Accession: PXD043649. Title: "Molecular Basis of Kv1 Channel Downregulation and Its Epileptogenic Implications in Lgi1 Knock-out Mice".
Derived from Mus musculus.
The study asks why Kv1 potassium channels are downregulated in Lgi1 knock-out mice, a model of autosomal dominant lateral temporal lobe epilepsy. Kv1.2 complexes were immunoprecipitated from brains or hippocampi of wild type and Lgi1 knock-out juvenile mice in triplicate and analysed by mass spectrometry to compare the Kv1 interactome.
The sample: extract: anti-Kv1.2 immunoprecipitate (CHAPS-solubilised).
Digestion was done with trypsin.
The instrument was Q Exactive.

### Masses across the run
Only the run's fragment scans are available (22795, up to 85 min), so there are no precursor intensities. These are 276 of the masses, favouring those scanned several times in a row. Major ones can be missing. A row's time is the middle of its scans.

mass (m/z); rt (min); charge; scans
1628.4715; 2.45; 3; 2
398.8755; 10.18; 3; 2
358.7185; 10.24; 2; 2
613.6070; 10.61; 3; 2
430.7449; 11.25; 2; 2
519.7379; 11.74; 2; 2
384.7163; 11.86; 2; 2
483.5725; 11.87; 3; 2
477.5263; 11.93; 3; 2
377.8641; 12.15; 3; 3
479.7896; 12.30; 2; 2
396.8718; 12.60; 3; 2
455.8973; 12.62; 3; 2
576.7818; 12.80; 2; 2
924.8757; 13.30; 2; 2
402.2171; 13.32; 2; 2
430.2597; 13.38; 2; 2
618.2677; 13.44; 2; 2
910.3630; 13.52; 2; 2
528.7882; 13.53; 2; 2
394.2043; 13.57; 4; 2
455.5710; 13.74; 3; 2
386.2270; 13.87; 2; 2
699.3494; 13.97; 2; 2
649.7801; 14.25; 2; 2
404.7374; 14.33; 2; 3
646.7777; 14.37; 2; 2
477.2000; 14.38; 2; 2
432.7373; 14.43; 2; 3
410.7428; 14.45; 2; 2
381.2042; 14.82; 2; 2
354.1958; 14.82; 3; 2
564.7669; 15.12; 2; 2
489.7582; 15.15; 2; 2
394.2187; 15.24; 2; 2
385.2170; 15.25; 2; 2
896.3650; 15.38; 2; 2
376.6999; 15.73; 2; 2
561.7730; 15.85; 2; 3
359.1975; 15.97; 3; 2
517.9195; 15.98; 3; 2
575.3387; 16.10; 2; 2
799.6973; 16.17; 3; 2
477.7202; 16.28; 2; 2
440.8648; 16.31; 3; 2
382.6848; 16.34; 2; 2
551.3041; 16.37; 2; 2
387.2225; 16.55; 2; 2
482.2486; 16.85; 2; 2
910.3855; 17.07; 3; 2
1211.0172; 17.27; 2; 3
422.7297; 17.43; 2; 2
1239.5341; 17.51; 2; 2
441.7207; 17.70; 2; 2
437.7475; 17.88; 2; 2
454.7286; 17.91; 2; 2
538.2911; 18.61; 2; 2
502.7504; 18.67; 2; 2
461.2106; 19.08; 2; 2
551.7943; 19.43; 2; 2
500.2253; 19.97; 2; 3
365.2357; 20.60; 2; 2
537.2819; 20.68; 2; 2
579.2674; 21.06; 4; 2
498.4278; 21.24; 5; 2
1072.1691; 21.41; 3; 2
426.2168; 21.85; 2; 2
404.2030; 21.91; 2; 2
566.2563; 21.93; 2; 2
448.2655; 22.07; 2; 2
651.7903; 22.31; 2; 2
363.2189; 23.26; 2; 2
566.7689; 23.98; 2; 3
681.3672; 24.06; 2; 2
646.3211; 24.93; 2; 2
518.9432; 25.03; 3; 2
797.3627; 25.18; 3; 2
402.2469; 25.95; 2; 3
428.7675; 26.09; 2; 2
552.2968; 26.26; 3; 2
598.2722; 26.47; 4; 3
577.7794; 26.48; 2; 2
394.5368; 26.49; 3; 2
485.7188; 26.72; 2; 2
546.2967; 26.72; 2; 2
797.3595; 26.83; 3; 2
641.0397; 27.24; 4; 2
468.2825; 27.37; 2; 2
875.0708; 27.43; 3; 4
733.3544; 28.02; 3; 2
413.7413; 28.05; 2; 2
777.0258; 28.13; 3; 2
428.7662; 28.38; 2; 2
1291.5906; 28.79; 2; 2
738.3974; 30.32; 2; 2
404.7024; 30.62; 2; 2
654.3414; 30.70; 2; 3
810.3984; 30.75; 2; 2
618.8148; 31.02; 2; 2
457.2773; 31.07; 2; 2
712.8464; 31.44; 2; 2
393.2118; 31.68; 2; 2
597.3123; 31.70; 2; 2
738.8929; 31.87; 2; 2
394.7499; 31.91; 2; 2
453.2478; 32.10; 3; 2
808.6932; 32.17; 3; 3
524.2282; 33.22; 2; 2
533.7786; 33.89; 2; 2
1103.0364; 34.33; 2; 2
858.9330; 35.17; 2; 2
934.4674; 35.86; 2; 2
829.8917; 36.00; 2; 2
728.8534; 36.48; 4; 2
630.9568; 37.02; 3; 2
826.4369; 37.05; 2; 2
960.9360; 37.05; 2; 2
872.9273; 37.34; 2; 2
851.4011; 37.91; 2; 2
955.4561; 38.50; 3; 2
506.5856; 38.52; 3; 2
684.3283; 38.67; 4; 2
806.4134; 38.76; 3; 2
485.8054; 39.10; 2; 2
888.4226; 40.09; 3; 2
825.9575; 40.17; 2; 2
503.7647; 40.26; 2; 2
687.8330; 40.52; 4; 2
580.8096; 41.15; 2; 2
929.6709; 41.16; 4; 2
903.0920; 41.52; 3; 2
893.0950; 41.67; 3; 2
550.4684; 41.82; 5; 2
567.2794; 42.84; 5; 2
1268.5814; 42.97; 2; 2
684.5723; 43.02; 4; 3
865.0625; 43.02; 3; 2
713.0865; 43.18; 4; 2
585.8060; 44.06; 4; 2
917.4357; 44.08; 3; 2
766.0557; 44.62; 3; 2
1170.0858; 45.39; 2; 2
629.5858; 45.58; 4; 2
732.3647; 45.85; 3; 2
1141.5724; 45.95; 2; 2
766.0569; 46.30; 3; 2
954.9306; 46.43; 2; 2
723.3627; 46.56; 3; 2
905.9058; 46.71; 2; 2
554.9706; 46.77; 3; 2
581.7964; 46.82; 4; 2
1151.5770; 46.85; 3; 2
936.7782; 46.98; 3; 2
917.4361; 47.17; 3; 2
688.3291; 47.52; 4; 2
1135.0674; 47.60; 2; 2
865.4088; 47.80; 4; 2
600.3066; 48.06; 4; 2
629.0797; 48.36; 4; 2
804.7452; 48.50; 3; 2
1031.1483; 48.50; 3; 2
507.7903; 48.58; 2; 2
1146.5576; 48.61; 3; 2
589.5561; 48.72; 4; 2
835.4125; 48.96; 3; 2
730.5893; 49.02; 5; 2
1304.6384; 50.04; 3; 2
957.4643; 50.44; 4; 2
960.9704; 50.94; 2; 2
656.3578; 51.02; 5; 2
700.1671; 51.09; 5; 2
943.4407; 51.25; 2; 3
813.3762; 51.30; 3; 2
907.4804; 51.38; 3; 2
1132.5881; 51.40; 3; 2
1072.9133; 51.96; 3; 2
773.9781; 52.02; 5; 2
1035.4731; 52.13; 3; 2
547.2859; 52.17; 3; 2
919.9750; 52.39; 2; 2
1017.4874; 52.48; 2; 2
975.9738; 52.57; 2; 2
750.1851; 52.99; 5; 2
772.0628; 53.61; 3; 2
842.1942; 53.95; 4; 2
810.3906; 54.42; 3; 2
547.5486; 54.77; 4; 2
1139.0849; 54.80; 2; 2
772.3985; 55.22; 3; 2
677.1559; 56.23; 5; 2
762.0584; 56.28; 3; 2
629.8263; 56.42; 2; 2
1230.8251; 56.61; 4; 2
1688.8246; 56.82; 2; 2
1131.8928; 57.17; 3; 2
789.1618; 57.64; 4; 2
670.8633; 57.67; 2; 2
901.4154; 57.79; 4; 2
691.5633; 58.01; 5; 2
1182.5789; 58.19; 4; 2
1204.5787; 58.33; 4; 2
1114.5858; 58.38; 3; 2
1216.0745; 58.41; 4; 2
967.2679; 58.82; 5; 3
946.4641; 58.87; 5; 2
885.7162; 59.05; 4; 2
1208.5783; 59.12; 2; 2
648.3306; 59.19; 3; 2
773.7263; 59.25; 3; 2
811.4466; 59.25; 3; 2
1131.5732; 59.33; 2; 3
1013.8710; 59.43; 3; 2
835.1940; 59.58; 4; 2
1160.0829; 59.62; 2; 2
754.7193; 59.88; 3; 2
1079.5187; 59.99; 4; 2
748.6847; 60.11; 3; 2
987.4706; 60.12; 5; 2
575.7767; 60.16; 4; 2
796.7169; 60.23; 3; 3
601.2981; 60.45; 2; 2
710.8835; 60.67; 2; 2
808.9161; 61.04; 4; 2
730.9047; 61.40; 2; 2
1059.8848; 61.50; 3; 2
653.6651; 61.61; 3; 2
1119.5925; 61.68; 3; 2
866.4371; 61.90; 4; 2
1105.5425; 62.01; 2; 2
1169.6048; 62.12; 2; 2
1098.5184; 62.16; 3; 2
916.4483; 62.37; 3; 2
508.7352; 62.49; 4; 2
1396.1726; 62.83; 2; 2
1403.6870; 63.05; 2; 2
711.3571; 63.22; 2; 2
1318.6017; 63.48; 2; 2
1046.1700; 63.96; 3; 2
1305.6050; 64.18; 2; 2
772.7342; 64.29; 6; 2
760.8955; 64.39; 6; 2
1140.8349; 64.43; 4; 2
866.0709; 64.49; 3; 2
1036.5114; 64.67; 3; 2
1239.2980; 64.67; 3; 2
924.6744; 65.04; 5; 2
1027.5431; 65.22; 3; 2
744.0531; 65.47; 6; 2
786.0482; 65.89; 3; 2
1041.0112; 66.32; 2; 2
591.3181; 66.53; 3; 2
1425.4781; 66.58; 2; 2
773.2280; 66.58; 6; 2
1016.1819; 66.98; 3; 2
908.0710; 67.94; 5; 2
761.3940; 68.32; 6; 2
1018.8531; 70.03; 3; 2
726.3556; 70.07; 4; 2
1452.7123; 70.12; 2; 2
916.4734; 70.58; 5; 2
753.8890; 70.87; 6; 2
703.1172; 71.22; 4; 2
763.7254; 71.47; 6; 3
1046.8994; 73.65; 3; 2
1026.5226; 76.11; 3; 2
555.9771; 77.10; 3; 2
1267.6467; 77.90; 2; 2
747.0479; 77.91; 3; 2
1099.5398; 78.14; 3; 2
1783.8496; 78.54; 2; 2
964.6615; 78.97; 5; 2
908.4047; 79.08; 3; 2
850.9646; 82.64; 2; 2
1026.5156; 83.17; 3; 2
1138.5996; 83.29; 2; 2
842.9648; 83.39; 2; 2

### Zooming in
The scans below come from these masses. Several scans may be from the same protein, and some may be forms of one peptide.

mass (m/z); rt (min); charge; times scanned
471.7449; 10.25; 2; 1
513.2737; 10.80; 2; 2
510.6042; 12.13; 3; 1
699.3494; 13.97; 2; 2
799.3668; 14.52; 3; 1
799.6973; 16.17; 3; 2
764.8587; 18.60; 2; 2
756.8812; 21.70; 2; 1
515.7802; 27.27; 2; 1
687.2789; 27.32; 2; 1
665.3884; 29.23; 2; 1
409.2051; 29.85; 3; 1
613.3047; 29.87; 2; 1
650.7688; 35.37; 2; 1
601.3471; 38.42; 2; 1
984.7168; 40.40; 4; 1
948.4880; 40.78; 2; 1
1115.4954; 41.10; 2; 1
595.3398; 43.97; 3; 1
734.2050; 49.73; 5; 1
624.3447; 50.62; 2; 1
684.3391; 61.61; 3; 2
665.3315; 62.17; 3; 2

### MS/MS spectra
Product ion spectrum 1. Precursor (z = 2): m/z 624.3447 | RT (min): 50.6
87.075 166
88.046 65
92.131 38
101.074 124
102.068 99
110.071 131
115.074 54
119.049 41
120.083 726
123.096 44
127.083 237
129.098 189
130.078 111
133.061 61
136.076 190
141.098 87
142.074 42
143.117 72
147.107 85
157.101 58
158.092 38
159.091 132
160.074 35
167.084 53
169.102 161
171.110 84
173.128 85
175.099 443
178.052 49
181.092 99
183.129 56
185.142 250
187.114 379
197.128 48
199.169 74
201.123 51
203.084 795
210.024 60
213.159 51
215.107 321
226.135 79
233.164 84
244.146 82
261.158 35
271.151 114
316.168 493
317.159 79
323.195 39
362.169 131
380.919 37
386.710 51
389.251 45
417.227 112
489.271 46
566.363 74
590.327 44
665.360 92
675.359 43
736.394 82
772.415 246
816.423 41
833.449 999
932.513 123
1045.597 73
Best hit: AMIVPAFETLR
Assignment confidence: 99%
Alternatives: none
Protein: Xylosyl- and glucuronyltransferase LARGE1 (Large1, Q9Z1M7)
Peak labels:
- 120.083: immonium F
- 158.092: y(1)-NH3
- 203.084: b(2)
- 316.168: b(3)
- 389.251: y(3)
- 417.227: y(7) 2+
- 665.360: y(5)
- 736.394: y(6)
- 816.423: y(7)-NH3
- 833.449: y(7)
- 932.513: y(8)
- 1045.597: y(9)

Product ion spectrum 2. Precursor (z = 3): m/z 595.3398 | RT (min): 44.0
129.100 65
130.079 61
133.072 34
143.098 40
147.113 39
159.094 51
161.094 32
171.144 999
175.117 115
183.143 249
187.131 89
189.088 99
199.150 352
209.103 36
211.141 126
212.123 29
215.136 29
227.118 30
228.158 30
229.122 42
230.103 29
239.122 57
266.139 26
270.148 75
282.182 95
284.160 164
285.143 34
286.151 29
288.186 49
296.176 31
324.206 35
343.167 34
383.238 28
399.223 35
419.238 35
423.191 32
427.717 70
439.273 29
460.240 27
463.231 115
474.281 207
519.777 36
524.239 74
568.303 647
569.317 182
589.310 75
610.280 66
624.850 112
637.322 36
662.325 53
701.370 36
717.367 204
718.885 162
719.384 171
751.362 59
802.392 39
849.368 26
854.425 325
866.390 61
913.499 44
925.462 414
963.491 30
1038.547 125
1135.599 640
Best hit: none found

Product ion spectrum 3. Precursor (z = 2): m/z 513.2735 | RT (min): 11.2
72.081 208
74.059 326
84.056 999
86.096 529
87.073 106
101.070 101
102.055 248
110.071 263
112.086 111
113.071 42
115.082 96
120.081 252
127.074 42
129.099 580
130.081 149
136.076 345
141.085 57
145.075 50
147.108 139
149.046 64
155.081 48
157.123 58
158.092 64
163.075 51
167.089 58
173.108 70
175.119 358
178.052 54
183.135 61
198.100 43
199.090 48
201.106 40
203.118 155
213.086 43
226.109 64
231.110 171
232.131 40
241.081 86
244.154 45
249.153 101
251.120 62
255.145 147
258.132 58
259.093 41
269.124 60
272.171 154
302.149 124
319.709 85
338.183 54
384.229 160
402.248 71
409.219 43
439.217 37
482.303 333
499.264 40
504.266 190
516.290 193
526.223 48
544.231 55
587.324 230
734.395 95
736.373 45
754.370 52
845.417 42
Best hit: EEERPLPR
Assignment confidence: 98%
Alternatives: none
Protein: Potassium voltage-gated channel subfamily A member 3 (Kcna3, P16390)
Peak labels:
- 86.096: immonium L/I
- 102.055: a(1)
- 112.086: immonium R-NH3
- 158.092: y(1)-NH3
- 175.119: y(1)
- 241.081: b(2)-H2O
- 255.145: y(2)-NH3
- 259.093: b(2)
- 272.171: y(2)
- 319.709: y(5) 2+
- 384.229: y(6) 2+
- 482.303: y(4)
- 504.266: prec-H2O 2+
- 526.223: b(4)-H2O
- 544.231: b(4)
- 736.373: b(6)-H2O
- 754.370: b(6)

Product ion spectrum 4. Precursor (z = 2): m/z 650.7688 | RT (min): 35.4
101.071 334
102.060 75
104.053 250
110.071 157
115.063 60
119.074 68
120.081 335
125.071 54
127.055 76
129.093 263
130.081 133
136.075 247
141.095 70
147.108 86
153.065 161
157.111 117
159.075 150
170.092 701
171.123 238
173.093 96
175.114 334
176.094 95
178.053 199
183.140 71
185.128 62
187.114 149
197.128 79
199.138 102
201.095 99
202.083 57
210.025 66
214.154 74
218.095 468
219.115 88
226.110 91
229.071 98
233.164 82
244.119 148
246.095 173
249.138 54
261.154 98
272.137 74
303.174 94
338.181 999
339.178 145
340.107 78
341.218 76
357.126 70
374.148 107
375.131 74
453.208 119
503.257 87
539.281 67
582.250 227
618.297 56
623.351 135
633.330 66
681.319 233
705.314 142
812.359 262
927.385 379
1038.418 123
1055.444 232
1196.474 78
Best hit: NMQDMVEDYR
Assignment confidence: 99%
Alternatives: none
Protein: Keratin, type II cytoskeletal 1 (KRT1, P04264, Homo sapiens) (or a close relative), a common contaminant
Peak labels:
- 101.071: immonium Q
- 104.053: immonium M
- 136.075: immonium Y
- 218.095: a(2)
- 338.181: y(2)
- 357.126: b(3)-NH3
- 374.148: b(3)
- 375.131: int. MQD
- 453.208: y(3)
- 582.250: y(4)
- 681.319: y(5)
- 812.359: y(6)
- 927.385: y(7)
- 1038.418: y(8)-NH3
- 1055.444: y(8)

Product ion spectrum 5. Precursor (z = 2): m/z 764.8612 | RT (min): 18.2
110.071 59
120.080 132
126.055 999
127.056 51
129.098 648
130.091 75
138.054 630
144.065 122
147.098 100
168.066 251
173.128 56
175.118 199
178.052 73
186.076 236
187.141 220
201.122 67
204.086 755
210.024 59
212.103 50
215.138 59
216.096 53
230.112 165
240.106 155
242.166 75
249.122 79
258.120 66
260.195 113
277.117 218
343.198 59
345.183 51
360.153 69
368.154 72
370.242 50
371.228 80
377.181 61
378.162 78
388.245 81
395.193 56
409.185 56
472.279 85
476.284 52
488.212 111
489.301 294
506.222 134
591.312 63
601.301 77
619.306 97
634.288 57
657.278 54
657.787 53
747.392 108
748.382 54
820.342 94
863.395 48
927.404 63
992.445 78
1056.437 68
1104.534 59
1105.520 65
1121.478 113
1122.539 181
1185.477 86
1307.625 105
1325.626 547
Best hit: TLKEEFQQDM[Oxidation]SR selected as M+1
Assignment confidence: 85%
Alternatives: none
Protein: Xylosyl- and glucuronyltransferase LARGE1 (Large1, Q9Z1M7)
Peak labels:
- 120.080: immonium F
- 175.118: y(1)
- 187.141: a(2)
- 215.138: b(2)
- 409.185: y(3)
- 472.279: b(4)
- 748.382: b(6)
- 863.395: y(7)-CH4SO
- 927.404: y(7)
- 992.445: y(8)-CH4SO
- 1056.437: y(8)
- 1121.478: y(9)-CH4SO
- 1185.477: y(9)

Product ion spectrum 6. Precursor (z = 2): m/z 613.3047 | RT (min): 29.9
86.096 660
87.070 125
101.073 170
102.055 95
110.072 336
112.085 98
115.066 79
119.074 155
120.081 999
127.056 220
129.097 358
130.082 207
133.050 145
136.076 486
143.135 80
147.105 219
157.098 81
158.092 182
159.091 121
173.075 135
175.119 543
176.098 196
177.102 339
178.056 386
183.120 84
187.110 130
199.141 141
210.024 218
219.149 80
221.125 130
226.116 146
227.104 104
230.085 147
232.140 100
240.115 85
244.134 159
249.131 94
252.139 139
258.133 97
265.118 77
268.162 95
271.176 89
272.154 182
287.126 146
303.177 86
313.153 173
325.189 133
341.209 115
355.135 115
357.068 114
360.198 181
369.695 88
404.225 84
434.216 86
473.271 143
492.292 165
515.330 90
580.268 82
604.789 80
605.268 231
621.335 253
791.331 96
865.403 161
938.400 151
Best hit: [Carbamidomethyl]-FREDEGFLR
Assignment confidence: 45%
Alternatives: none
Protein: Potassium voltage-gated channel subfamily A member 3 (Kcna3, P16390), if the peptide is right
Peak labels:
- 86.096: immonium L/I
- 102.055: immonium E
- 112.085: immonium R-NH3
- 120.081: immonium F
- 158.092: y(1)-NH3
- 175.119: y(1)
- 177.102: a(1)
- 271.176: y(2)-NH3
- 492.292: y(4)
- 604.789: prec-NH3 2+
- 605.268: b(4)
- 621.335: y(5)
- 791.331: b(6)
- 865.403: y(7)
- 938.400: b(7)

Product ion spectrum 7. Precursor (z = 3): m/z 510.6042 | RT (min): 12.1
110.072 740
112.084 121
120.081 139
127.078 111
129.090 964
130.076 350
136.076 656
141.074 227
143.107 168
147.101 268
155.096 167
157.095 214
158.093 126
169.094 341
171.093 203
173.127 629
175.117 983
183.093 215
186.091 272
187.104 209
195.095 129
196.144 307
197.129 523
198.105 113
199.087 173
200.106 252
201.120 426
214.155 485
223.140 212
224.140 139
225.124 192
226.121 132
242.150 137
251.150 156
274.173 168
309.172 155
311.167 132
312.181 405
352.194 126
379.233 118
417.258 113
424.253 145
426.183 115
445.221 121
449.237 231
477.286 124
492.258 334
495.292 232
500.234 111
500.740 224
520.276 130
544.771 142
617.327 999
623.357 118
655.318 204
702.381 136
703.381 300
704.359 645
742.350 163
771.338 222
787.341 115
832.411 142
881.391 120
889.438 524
Best hit: QLSLAQGQSPAHHR
Assignment confidence: 99%
Alternatives: none
Protein: Xylosyl- and glucuronyltransferase LARGE1 (Large1, Q9Z1M7)
Peak labels:
- 110.072: immonium H
- 158.093: y(1)-NH3
- 175.117: y(1)
- 214.155: a(2)
- 224.140: b(2)-H2O
- 225.124: y(3) 2+
- 242.150: b(2)
- 309.172: y(5) 2+
- 311.167: b(3)-H2O
- 312.181: y(2)
- 424.253: b(4)-H2O
- 445.221: y(8) 2+
- 449.237: y(3)
- 495.292: b(5)-H2O
- 500.740: y(9)-NH3 2+
- 520.276: y(4)
- 544.771: y(10) 2+
- 617.327: y(5)
- 623.357: b(6)-H2O
- 704.359: y(6)
- 832.411: y(7)
- 889.438: y(8)

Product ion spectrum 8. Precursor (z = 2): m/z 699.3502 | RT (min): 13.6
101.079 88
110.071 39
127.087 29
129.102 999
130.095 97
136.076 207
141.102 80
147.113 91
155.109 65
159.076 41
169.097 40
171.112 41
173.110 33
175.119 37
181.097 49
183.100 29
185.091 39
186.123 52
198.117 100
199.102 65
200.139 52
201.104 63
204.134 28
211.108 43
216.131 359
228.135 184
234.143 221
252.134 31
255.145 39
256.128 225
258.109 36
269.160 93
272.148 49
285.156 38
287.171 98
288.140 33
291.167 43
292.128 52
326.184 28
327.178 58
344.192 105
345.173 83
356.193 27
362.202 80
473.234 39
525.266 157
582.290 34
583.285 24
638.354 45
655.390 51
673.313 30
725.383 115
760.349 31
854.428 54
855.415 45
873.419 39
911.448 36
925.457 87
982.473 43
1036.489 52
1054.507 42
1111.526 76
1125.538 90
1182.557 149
Best hit: SKAE[Carbamidomethyl]AESLYQSK
Assignment confidence: 70%
Alternatives: none
Protein: Keratin, type II cytoskeletal 1 (KRT1, P04264, Homo sapiens) (or a close relative), a common contaminant, if the peptide is right
Peak labels:
- 129.102: y(1)-H2O
- 136.076: immonium Y
- 147.113: y(1)
- 200.139: int. KA
- 216.131: b(2)
- 234.143: y(2)
- 258.109: int. AE[Carbamidomethyl]
- 269.160: b(3)-H2O
- 287.171: b(3)
- 292.128: int. YQ
- 344.192: y(3)-H2O
- 345.173: y(3)-NH3
- 362.202: y(3)
- 473.234: b(4)
- 525.266: y(4)
- 638.354: y(5)
- 673.313: b(6)
- 725.383: y(6)
- 760.349: b(7)
- 854.428: y(7)
- 855.415: b(8)-H2O
- 873.419: b(8)
- 925.457: y(8)
- 1036.489: b(9)
- 1111.526: y(9)
- 1182.557: y(10)

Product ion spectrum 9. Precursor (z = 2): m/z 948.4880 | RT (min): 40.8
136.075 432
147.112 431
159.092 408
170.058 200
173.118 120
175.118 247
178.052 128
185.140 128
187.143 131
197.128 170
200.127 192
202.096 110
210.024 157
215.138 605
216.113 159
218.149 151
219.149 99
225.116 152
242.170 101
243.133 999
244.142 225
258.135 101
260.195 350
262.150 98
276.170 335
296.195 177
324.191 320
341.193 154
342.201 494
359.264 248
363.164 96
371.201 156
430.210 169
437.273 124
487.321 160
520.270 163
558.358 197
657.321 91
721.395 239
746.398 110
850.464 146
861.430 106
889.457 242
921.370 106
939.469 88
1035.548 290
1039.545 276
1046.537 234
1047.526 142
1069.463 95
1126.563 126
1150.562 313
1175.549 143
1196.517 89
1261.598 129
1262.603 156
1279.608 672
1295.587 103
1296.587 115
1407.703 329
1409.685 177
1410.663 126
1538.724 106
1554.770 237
Best hit: ELVFKEDGQEYAQVIK
Assignment confidence: 99%
Alternatives: none
Protein: Eukaryotic translation initiation factor 1A, X-chromosomal (Eif1ax, Q8BMJ3) (or a close relative)
Peak labels:
- 136.075: immonium Y
- 147.112: y(1)
- 215.138: a(2)
- 243.133: b(2)
- 260.195: y(2)
- 276.170: int. FK
- 324.191: b(3)-H2O
- 342.201: b(3)
- 359.264: y(3)
- 363.164: int. YAQ
- 487.321: y(4)
- 558.358: y(5)
- 746.398: b(6)
- 850.464: y(7)
- 861.430: b(7)
- 1035.548: y(9)
- 1150.562: y(10)
- 1175.549: b(10)
- 1261.598: y(11)-H2O
- 1262.603: y(11)-H2O isotope
- 1279.608: y(11)
- 1407.703: y(12)
- 1554.770: y(13)

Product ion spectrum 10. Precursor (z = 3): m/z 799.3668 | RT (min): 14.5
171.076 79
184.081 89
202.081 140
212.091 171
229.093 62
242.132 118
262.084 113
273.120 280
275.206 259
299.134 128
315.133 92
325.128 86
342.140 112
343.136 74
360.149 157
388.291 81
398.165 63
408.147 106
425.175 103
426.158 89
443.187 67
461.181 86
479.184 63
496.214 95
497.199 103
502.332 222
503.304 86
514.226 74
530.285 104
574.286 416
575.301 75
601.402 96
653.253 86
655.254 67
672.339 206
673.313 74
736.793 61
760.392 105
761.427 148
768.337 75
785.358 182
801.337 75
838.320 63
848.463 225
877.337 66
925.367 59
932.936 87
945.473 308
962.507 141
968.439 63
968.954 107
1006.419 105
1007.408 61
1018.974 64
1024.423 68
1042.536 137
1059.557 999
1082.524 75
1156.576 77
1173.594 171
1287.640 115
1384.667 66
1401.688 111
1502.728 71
Best hit: TGNSTATC[Carbamidomethyl]TTNNNPNSC[Carbamidomethyl]VNIKK
Assignment confidence: 99%
Alternatives: none
Protein: Potassium voltage-gated channel subfamily A member 3 (Kcna3, P16390)
Peak labels:
- 202.081: int. NS
- 229.093: int. NN
- 262.084: int. TC[Carbamidomethyl]
- 273.120: b(3)
- 275.206: y(2)
- 299.134: int. PNS
- 342.140: b(4)-H2O
- 343.136: int. NNN
- 360.149: b(4)
- 388.291: y(3)
- 443.187: b(5)-H2O
- 461.181: int. NSC[Carbamidomethyl]V
- 502.332: y(4)
- 514.226: b(6)-H2O
- 530.285: y(9) 2+
- 601.402: y(5)
- 761.427: y(6)
- 848.463: y(7)
- 877.337: b(9)-NH3
- 932.936: y(16) 2+
- 945.473: y(8)-NH3
- 962.507: y(8)
- 968.439: y(17) 2+
- 1018.974: y(18) 2+
- 1042.536: y(9)-NH3
- 1059.557: y(9)
- 1156.576: y(10)-NH3
- 1173.594: y(10)
- 1287.640: y(11)
- 1384.667: y(12)-NH3
- 1401.688: y(12)
- 1502.728: y(13)

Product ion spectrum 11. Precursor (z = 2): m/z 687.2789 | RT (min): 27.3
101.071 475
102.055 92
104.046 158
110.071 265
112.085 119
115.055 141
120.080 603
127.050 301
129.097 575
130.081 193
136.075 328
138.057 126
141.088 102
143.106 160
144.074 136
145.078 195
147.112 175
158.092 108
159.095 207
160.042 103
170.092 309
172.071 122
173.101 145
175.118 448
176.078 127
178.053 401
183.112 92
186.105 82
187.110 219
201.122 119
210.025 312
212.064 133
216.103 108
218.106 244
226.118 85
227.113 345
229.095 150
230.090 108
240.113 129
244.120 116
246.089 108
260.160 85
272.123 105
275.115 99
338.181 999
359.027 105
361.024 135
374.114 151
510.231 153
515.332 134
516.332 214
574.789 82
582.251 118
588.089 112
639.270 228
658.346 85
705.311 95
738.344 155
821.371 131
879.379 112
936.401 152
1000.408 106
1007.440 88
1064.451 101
Best hit: NMQDM[Oxidation]VED[Carbamidomethyl]YR
Assignment confidence: 70%
Alternatives: none
Protein: Keratin, type II cytoskeletal 1 (KRT1, P04264, Homo sapiens) (or a close relative), a common contaminant, if the peptide is right
Peak labels:
- 101.071: immonium Q
- 102.055: immonium E
- 112.085: immonium R-NH3
- 136.075: immonium Y
- 158.092: y(1)-NH3
- 175.118: y(1)
- 246.089: b(2)
- 338.181: y(2)
- 510.231: y(3)
- 639.270: y(4)
- 738.344: y(5)
- 821.371: y(6)-CH4SO
- 936.401: y(7)-CH4SO
- 1000.408: y(7)

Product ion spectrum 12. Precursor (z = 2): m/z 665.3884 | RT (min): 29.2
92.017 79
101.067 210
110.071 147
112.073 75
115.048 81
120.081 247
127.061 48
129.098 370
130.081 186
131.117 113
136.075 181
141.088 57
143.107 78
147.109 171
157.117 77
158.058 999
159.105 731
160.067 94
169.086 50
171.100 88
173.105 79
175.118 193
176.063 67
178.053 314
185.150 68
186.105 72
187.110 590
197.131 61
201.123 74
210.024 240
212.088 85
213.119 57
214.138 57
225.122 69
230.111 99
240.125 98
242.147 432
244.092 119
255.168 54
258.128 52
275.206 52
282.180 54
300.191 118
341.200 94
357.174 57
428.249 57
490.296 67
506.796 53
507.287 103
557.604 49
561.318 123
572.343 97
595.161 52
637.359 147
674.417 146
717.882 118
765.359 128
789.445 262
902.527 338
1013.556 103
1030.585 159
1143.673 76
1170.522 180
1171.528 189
Best hit: SVIQLDLANTKK
Assignment confidence: 99%
Alternatives: none
Protein: Xylosyl- and glucuronyltransferase LARGE1 (Large1, Q9Z1M7)
Peak labels:
- 187.110: b(2)
- 275.206: y(2)
- 282.180: b(3)-H2O
- 300.191: b(3)
- 357.174: int. QLD
- 428.249: b(4)
- 490.296: y(4)
- 506.796: y(9)-H2O 2+
- 507.287: y(9)-NH3 2+
- 572.343: y(10) 2+
- 674.417: y(6)
- 789.445: y(7)
- 902.527: y(8)
- 1013.556: y(9)-NH3
- 1030.585: y(9)
- 1143.673: y(10)

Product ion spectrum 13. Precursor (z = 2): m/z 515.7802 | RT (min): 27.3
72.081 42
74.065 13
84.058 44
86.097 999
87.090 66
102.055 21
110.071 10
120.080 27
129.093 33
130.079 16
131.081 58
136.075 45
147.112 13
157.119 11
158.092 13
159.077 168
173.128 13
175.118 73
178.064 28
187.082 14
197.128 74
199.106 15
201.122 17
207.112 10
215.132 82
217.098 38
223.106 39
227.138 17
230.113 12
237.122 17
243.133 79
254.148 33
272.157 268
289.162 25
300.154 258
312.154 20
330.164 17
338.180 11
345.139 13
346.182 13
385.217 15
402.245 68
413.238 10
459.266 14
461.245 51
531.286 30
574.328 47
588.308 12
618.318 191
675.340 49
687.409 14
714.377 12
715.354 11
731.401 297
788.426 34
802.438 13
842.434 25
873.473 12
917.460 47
Best hit: IE[Carbamidomethyl]ISELNR
Assignment confidence: 50%
Alternatives: [Carbamidomethyl]-IEISELNR 25%
Same sequence; the site is what is uncertain.
Protein: Keratin, type II cytoskeletal 1 (KRT1, P04264, Homo sapiens) (or a close relative), a common contaminant, if the peptide is right
Peak labels, assuming the first:
- 86.097: immonium L/I
- 102.055: immonium E
- 158.092: y(1)-NH3
- 173.128: int. IS-CO
- 175.118: y(1)
- 201.122: int. IS
- 243.133: int. EL
- 272.157: a(2)
- 289.162: y(2)
- 300.154: b(2)
- 312.154: int. ISE-H2O
- 330.164: int. ISE
- 385.217: y(3)-NH3
- 402.245: y(3)
- 413.238: b(3)
- 531.286: y(4)
- 618.318: y(5)
- 714.377: y(6)-NH3
- 731.401: y(6)
- 917.460: y(7)

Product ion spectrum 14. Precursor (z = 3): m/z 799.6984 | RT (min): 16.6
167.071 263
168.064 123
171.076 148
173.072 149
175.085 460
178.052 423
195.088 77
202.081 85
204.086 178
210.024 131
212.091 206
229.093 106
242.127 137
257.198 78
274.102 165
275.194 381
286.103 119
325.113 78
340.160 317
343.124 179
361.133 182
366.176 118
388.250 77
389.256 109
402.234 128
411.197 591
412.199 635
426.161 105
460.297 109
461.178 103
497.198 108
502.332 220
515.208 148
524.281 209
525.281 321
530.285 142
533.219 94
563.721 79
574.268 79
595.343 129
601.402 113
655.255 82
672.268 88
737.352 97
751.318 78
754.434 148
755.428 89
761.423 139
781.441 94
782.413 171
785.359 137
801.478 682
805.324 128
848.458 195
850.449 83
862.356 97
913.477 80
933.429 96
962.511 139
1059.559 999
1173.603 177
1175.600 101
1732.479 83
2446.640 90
Relative to scan 10, the neutral mass is about 0.99 Da heavier. The peaks in common include scan 10's y(4), y(5), y(6), y(7), y(8), y(9), y(9) 2+ and y(10).
Best hit: TGN[Deamidated]STATC[Carbamidomethyl]TTNNNPNSC[Carbamidomethyl]VNIKK
Assignment confidence: 85%
Alternatives: none
Protein: Potassium voltage-gated channel subfamily A member 3 (Kcna3, P16390)
Peak labels:
- 257.198: y(2)-H2O
- 274.102: b(3)
- 343.124: b(4)-H2O
- 361.133: b(4)
- 461.178: int. NSC[Carbamidomethyl]V
- 502.332: y(4)
- 515.208: b(6)-H2O
- 530.285: y(9) 2+
- 533.219: b(6)
- 601.402: y(5)
- 761.423: y(6)
- 848.458: y(7)
- 962.511: y(8)
- 1059.559: y(9)
- 1173.603: y(10)

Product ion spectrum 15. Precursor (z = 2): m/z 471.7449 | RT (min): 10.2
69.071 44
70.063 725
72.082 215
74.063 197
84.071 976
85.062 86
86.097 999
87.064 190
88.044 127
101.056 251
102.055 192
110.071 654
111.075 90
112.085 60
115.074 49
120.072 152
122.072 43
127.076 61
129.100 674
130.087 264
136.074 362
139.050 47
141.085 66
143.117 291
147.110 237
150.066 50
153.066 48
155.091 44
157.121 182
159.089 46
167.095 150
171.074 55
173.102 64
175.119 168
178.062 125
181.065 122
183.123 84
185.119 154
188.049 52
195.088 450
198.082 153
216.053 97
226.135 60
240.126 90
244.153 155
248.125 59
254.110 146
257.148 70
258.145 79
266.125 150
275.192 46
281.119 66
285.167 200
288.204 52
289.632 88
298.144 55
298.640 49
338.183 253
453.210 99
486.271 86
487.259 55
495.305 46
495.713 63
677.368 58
Best hit: GHAPTNFAK
Assignment confidence: 90%
Alternatives: none
Protein: Xylosyl- and glucuronyltransferase LARGE1 (Large1, Q9Z1M7)
Peak labels:
- 70.063: immonium P
- 110.071: immonium H
- 111.075: immonium H isotope
- 130.087: y(1)-NH3
- 147.110: y(1)
- 167.095: a(2)
- 195.088: b(2)
- 266.125: b(3)
- 289.632: b(6) 2+
- 677.368: y(6)

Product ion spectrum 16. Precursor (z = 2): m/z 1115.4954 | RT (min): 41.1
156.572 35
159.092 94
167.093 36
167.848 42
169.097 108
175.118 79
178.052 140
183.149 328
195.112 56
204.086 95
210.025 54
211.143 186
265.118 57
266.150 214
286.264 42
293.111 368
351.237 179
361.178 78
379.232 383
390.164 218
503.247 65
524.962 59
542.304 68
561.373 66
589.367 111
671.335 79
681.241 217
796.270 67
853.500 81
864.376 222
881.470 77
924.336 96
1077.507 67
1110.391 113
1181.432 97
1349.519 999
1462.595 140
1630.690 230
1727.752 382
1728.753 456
Best hit: YEPLPPALPAAGEQDC[Carbamidomethyl]C[Carbamidomethyl]GER
Assignment confidence: 99%
Alternatives: none
Protein: Potassium voltage-gated channel subfamily A member 3 (Kcna3, P16390)
Peak labels:
- 169.097: int. PA
- 175.118: y(1)
- 183.149: int. PL-CO
- 195.112: int. PP
- 211.143: int. PL
- 265.118: a(2)
- 266.150: int. PPA
- 293.111: b(2)
- 361.178: y(3)
- 379.232: int. LPPA
- 390.164: b(3)
- 503.247: b(4)
- 589.367: int. PLPPAL
- 681.241: y(5)
- 796.270: y(6)
- 864.376: y(16) 2+
- 881.470: b(8)
- 924.336: y(7)
- 1110.391: y(9)
- 1181.432: y(10)
- 1349.519: y(12)
- 1462.595: y(13)
- 1630.690: y(15)
- 1727.752: y(16)
- 1728.753: y(16) isotope

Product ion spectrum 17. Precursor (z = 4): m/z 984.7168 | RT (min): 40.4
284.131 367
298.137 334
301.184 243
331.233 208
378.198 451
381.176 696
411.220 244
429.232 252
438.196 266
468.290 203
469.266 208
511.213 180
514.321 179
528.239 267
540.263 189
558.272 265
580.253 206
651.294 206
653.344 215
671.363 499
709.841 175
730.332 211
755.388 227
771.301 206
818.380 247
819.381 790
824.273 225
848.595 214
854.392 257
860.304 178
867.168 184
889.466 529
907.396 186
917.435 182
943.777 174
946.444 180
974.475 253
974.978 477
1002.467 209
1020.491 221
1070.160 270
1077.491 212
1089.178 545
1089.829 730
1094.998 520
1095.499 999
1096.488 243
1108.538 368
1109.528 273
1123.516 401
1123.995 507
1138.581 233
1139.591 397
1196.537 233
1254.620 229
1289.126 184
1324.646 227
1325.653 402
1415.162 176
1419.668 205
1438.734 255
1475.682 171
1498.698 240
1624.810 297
Best hit: LLDSLEPPGE[Carbamidomethyl]PGPSTSIPENDTVDGREEKPAASDSSGK
Assignment confidence: 25%
Alternatives: none
Protein: TFG protein (Tfg, Q9Z1A1), if the peptide is right
Peak labels:
- 378.198: y(4)
- 381.176: int. EPPG
- 411.220: b(4)-H2O
- 429.232: b(4)
- 438.196: int. PPGE[Carbamidomethyl]
- 580.253: y(6)
- 651.294: y(7)
- 653.344: b(6)-H2O
- 671.363: b(6)
- 709.841: y(14) 2+
- 730.332: y(21) 3+
- 819.381: y(9)
- 1089.178: y(32) 3+
- 1094.998: y(21) 2+
- 1095.499: y(21) 2+ isotope
- 1108.538: b(10)
- 1498.698: y(29)-H2O 2+

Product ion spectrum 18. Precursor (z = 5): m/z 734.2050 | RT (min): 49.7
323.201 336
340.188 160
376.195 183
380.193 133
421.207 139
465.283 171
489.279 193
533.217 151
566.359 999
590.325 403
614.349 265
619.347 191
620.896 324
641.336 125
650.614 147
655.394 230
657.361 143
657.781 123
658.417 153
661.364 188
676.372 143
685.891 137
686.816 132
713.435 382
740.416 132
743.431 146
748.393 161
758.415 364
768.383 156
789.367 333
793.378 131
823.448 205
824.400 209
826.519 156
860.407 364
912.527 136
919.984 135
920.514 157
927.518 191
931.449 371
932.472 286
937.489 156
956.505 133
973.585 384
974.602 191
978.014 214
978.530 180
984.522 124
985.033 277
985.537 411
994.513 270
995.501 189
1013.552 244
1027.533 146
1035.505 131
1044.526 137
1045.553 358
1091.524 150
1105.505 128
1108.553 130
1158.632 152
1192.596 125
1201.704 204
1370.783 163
Best hit: IEPRIPKPSTPPGSSC[Carbamidomethyl]PPGNILGGPSVFIFPPKPK selected as M+1
Assignment confidence: 50%
Alternatives: IEPRIPKPSTPPGSSC[Carbamidomethyl]PPGN[Deamidated]ILGGPSVFIFPPKPK 10%
A deamidated peptide is hard to tell from a heavier isotope of the unmodified one.
Protein: Ig gamma-3 chain C region (P03987), if the peptide is right
Peak labels, assuming the first:
- 340.188: b(3)
- 566.359: y(5)
- 685.891: b(13) 2+
- 713.435: y(6)
- 826.519: y(7)
- 973.585: y(8)
- 1370.783: b(13)

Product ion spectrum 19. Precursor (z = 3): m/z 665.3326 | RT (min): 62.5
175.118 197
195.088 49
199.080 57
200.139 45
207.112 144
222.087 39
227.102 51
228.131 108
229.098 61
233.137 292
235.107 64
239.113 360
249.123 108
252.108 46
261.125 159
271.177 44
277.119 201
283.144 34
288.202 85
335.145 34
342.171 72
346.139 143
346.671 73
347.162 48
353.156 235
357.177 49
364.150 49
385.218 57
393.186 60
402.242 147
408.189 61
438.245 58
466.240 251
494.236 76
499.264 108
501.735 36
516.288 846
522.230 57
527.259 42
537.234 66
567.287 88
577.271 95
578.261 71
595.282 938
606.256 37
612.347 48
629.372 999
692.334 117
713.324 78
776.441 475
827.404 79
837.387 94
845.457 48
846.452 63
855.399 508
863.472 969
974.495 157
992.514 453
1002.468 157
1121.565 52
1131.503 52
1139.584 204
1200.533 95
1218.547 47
Best hit: THNLEPYFESFINNLR
Assignment confidence: 99%
Alternatives: none
Protein: Keratin, type II cytoskeletal 1 (KRT1, P04264, Homo sapiens) (or a close relative), a common contaminant
Peak labels:
- 175.118: y(1)
- 207.112: int. SF-CO
- 227.102: int. EP
- 235.107: int. SF
- 239.113: b(2)
- 249.123: int. FE-CO
- 252.108: int. HN
- 261.125: int. PY
- 271.177: y(2)-NH3
- 277.119: int. FE
- 288.202: y(2)
- 335.145: b(3)-H2O
- 346.139: int. FES-H2O
- 346.671: b(6) 2+
- 353.156: b(3)
- 357.177: int. NLE
- 364.150: int. FES
- 385.218: y(3)-NH3
- 402.242: y(3)
- 408.189: int. PYF
- 438.245: a(4)
- 466.240: b(4)
- 494.236: int. HNLE
- 499.264: y(4)-NH3
- 501.735: b(8) 2+
- 516.288: y(4)
- 537.234: int. EPYF
- 567.287: a(5)
- 577.271: b(5)-H2O
- 578.261: b(5)-NH3
- 595.282: b(5)
- 612.347: y(5)-NH3
- 629.372: y(5)
- 692.334: b(6)
- 776.441: y(6)
- 827.404: a(7)
- 837.387: b(7)-H2O
- 845.457: y(7)-H2O
- 846.452: y(7)-NH3
- 855.399: b(7)
- 863.472: y(7)
- 974.495: y(8)-H2O
- 992.514: y(8)
- 1002.468: b(8)
- 1121.565: y(9)-H2O
- 1131.503: b(9)
- 1139.584: y(9)
- 1200.533: b(10)-H2O
- 1218.547: b(10)

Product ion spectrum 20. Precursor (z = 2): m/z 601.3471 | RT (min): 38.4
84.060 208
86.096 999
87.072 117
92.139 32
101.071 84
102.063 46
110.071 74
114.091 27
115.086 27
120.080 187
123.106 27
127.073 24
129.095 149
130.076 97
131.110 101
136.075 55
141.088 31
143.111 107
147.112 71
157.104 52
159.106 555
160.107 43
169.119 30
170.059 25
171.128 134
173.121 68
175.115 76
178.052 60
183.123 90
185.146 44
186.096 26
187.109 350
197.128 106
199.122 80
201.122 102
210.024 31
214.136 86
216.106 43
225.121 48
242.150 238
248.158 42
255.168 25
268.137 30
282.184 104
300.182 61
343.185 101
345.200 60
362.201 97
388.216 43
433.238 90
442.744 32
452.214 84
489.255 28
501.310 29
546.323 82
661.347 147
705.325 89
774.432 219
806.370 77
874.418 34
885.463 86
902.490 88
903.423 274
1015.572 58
Compared with scan 12, this peptide measures about 128.08 Da lighter. Recurring here: scan 12's b(2). Moved by the same mass: that scan's y(6) to 546.323 (y(5) here), y(7) to 661.347 (y(6) here), y(8) to 774.432 (y(7) here), y(9) to 902.490 (y(8) here), y(10) to 1015.572 (y(9) here).
Best hit: SVIQLDLANTK
Assignment confidence: 99%
Alternatives: none
Protein: Xylosyl- and glucuronyltransferase LARGE1 (Large1, Q9Z1M7)
Peak labels:
- 86.096: immonium L/I
- 101.071: immonium Q
- 147.112: y(1)
- 187.109: b(2)
- 248.158: y(2)
- 362.201: y(3)
- 433.238: y(4)
- 442.744: y(8)-H2O 2+
- 546.323: y(5)
- 661.347: y(6)
- 774.432: y(7)
- 885.463: y(8)-NH3
- 902.490: y(8)
- 1015.572: y(9)

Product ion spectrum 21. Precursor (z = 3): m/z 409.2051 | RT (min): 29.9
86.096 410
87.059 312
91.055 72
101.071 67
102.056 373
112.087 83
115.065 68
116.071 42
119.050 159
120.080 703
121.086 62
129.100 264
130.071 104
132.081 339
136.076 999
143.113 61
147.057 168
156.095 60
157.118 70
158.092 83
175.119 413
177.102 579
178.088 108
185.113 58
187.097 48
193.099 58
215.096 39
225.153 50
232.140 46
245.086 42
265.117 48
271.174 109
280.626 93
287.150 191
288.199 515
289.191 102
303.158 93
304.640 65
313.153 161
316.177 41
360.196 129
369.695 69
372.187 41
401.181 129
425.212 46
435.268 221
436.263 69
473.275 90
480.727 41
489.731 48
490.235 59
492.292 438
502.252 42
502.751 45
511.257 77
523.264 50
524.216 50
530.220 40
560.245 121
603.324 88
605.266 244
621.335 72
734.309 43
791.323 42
Best hit: [Carbamidomethyl]-FREDEGFLR
Assignment confidence: 40%
Alternatives: FRE[Carbamidomethyl]DEGFLR 35%; FRED[Carbamidomethyl]EGFLR 15%
Same sequence; the site is what is uncertain.
Protein: Potassium voltage-gated channel subfamily A member 3 (Kcna3, P16390)
Peak labels, assuming the first:
- 86.096: immonium L/I
- 102.056: immonium E
- 112.087: immonium R-NH3
- 120.080: immonium F
- 158.092: y(1)-NH3
- 175.119: y(1)
- 177.102: a(1)
- 271.174: y(2)-NH3
- 288.199: y(2)
- 435.268: y(3)
- 490.235: b(3)
- 492.292: y(4)
- 502.252: y(8)-H2O 2+
- 502.751: y(8)-NH3 2+
- 511.257: y(8) 2+
- 530.220: int. REDE
- 603.324: y(5)-H2O
- 605.266: b(4)
- 621.335: y(5)
- 734.309: b(5)
- 791.323: b(6)

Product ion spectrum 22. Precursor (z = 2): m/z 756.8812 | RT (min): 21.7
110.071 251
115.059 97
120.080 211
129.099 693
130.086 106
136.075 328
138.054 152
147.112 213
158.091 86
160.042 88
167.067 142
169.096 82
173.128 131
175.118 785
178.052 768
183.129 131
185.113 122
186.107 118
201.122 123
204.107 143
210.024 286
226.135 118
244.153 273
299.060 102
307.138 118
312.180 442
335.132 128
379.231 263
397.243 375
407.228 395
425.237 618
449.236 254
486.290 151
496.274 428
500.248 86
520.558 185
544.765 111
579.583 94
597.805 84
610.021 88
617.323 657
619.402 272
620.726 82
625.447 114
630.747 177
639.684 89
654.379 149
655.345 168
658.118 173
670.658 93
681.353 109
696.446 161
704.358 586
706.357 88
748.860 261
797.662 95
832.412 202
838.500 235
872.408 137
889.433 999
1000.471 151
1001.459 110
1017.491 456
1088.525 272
Relative to scan 7, this peptide measures about 17.04 Da lighter. The peaks in common include scan 7's y(1), y(2), y(3), y(5), y(6), y(7), y(8) and y(10) 2+.
Best hit: [Gln->pyro-Glu]-QLSLAQGQSPAHHR
Assignment confidence: 99%
Alternatives: none
Protein: Xylosyl- and glucuronyltransferase LARGE1 (Large1, Q9Z1M7)
Peak labels:
- 110.071: immonium H
- 158.091: y(1)-NH3
- 169.096: int. PA
- 173.128: int. LS-CO
- 175.118: y(1)
- 201.122: int. LS
- 312.180: y(2)
- 397.243: a(4)
- 407.228: b(4)-H2O
- 425.237: b(4)
- 449.236: y(3)
- 496.274: b(5)
- 500.248: y(9)-H2O 2+
- 544.765: y(10) 2+
- 617.323: y(5)
- 681.353: b(7)
- 704.358: y(6)
- 832.412: y(7)
- 872.408: y(8)-NH3
- 889.433: y(8)
- 1000.471: y(9)-NH3
- 1017.491: y(9)
- 1088.525: y(10)

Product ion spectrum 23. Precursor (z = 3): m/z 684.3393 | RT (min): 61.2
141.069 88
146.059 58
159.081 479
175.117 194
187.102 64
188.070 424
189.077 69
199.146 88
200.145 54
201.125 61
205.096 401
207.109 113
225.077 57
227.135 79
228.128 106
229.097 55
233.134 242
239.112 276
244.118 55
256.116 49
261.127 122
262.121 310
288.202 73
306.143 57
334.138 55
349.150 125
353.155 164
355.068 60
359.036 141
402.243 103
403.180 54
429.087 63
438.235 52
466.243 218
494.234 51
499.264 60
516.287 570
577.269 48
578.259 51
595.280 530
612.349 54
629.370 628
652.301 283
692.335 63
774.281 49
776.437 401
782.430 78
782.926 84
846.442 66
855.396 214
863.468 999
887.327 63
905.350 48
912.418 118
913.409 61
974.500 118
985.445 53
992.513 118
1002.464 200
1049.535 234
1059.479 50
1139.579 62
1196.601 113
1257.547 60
Compared with scan 19, this peptide measures about 57.02 Da heavier. Recurring here: scan 19's b(8), y(1), y(2), y(3), y(4), y(5), y(6) and y(7). Shifted by that mass: that scan's y(8) to 1049.535, y(9) to 1196.601.
Best hit: THNLEPYFE[Carbamidomethyl]SFINNLR
Assignment confidence: 70%
Alternatives: none
Protein: Keratin, type II cytoskeletal 1 (KRT1, P04264, Homo sapiens) (or a close relative), a common contaminant, if the peptide is right
Peak labels:
- 175.117: y(1)
- 239.112: b(2)
- 288.202: y(2)
- 306.143: int. FE[Carbamidomethyl]-CO
- 334.138: int. FE[Carbamidomethyl]
- 353.155: b(3)
- 402.243: y(3)
- 466.243: b(4)
- 494.234: int. HNLE
- 499.264: y(4)-NH3
- 516.287: y(4)
- 577.269: b(5)-H2O
- 578.259: b(5)-NH3
- 595.280: b(5)
- 612.349: y(5)-NH3
- 629.370: y(5)
- 692.335: b(6)
- 776.437: y(6)
- 846.442: y(7)-NH3
- 855.396: b(7)
- 863.468: y(7)
- 985.445: b(8)-NH3
- 1002.464: b(8)
- 1049.535: y(8)
- 1196.601: y(9)
- 1257.547: b(10)-H2O

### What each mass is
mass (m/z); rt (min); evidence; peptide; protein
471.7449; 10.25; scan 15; GHAPTNFAK; Large1
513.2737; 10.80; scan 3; EEERPLPR; Kcna3
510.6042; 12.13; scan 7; QLSLAQGQSPAHHR; Large1
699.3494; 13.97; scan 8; SKAE[Carbamidomethyl]AESLYQSK (uncertain); KRT1 of Homo sapiens (or a close relative), a contaminant, if the peptide is right
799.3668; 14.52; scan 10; TGNSTATC[Carbamidomethyl]TTNNNPNSC[Carbamidomethyl]VNIKK; Kcna3
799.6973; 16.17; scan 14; TGN[Deamidated]STATC[Carbamidomethyl]TTNNNPNSC[Carbamidomethyl]VNIKK; Kcna3
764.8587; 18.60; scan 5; TLKEEFQQDM[Oxidation]SR selected as M+1; Large1
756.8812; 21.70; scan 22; [Gln->pyro-Glu]-QLSLAQGQSPAHHR; Large1
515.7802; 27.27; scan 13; IE[Carbamidomethyl]ISELNR (only a guess); KRT1 of Homo sapiens (or a close relative), a contaminant, if the peptide is right
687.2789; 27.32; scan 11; NMQDM[Oxidation]VED[Carbamidomethyl]YR (uncertain); KRT1 of Homo sapiens (or a close relative), a contaminant, if the peptide is right
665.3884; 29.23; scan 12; SVIQLDLANTKK; Large1
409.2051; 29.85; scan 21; [Carbamidomethyl]-FREDEGFLR (site uncertain); Kcna3
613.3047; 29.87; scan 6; [Carbamidomethyl]-FREDEGFLR (only a guess); Kcna3, if the peptide is right
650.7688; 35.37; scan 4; NMQDMVEDYR; KRT1 of Homo sapiens (or a close relative), a contaminant
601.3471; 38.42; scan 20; SVIQLDLANTK; Large1
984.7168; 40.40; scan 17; LLDSLEPPGE[Carbamidomethyl]PGPSTSIPENDTVDGREEKPAASDSSGK (only a guess); Tfg, if the peptide is right
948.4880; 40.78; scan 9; ELVFKEDGQEYAQVIK; Eif1ax (or a close relative)
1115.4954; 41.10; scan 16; YEPLPPALPAAGEQDC[Carbamidomethyl]C[Carbamidomethyl]GER; Kcna3
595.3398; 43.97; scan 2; no label; -
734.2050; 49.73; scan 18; IEPRIPKPSTPPGSSC[Carbamidomethyl]PPGNILGGPSVFIFPPKPK selected as M+1 (uncertain); Ig gamma-3 chain C region (P03987), if the peptide is right
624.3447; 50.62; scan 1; AMIVPAFETLR; Large1
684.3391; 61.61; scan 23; THNLEPYFE[Carbamidomethyl]SFINNLR (uncertain); KRT1 of Homo sapiens (or a close relative), a contaminant, if the peptide is right
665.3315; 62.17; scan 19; THNLEPYFESFINNLR; KRT1 of Homo sapiens (or a close relative), a contaminant

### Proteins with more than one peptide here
- Scans 1, 5, 7, 12, 15, 20 and 22: 6 peptides of Xylosyl- and glucuronyltransferase LARGE1 (Large1, Q9Z1M7). These scans cover residues 82-95, 579-601, 633-641 and 729-740 of its 756 residues.
- Scans 3, 10, 14, 16 and 21: 4 peptides of Potassium voltage-gated channel subfamily A member 3 (Kcna3, P16390). These scans cover residues 39-58, 150-166 and 502-523 of its 528 residues. Scan 6 may belong here too.
- Scans 4 and 19: 2 peptides of Keratin, type II cytoskeletal 1 (KRT1, P04264, Homo sapiens), a common contaminant. These scans cover residues 224-239 and 258-267 of its 644 residues. Scans 8, 11, 13 and 23 may belong here too.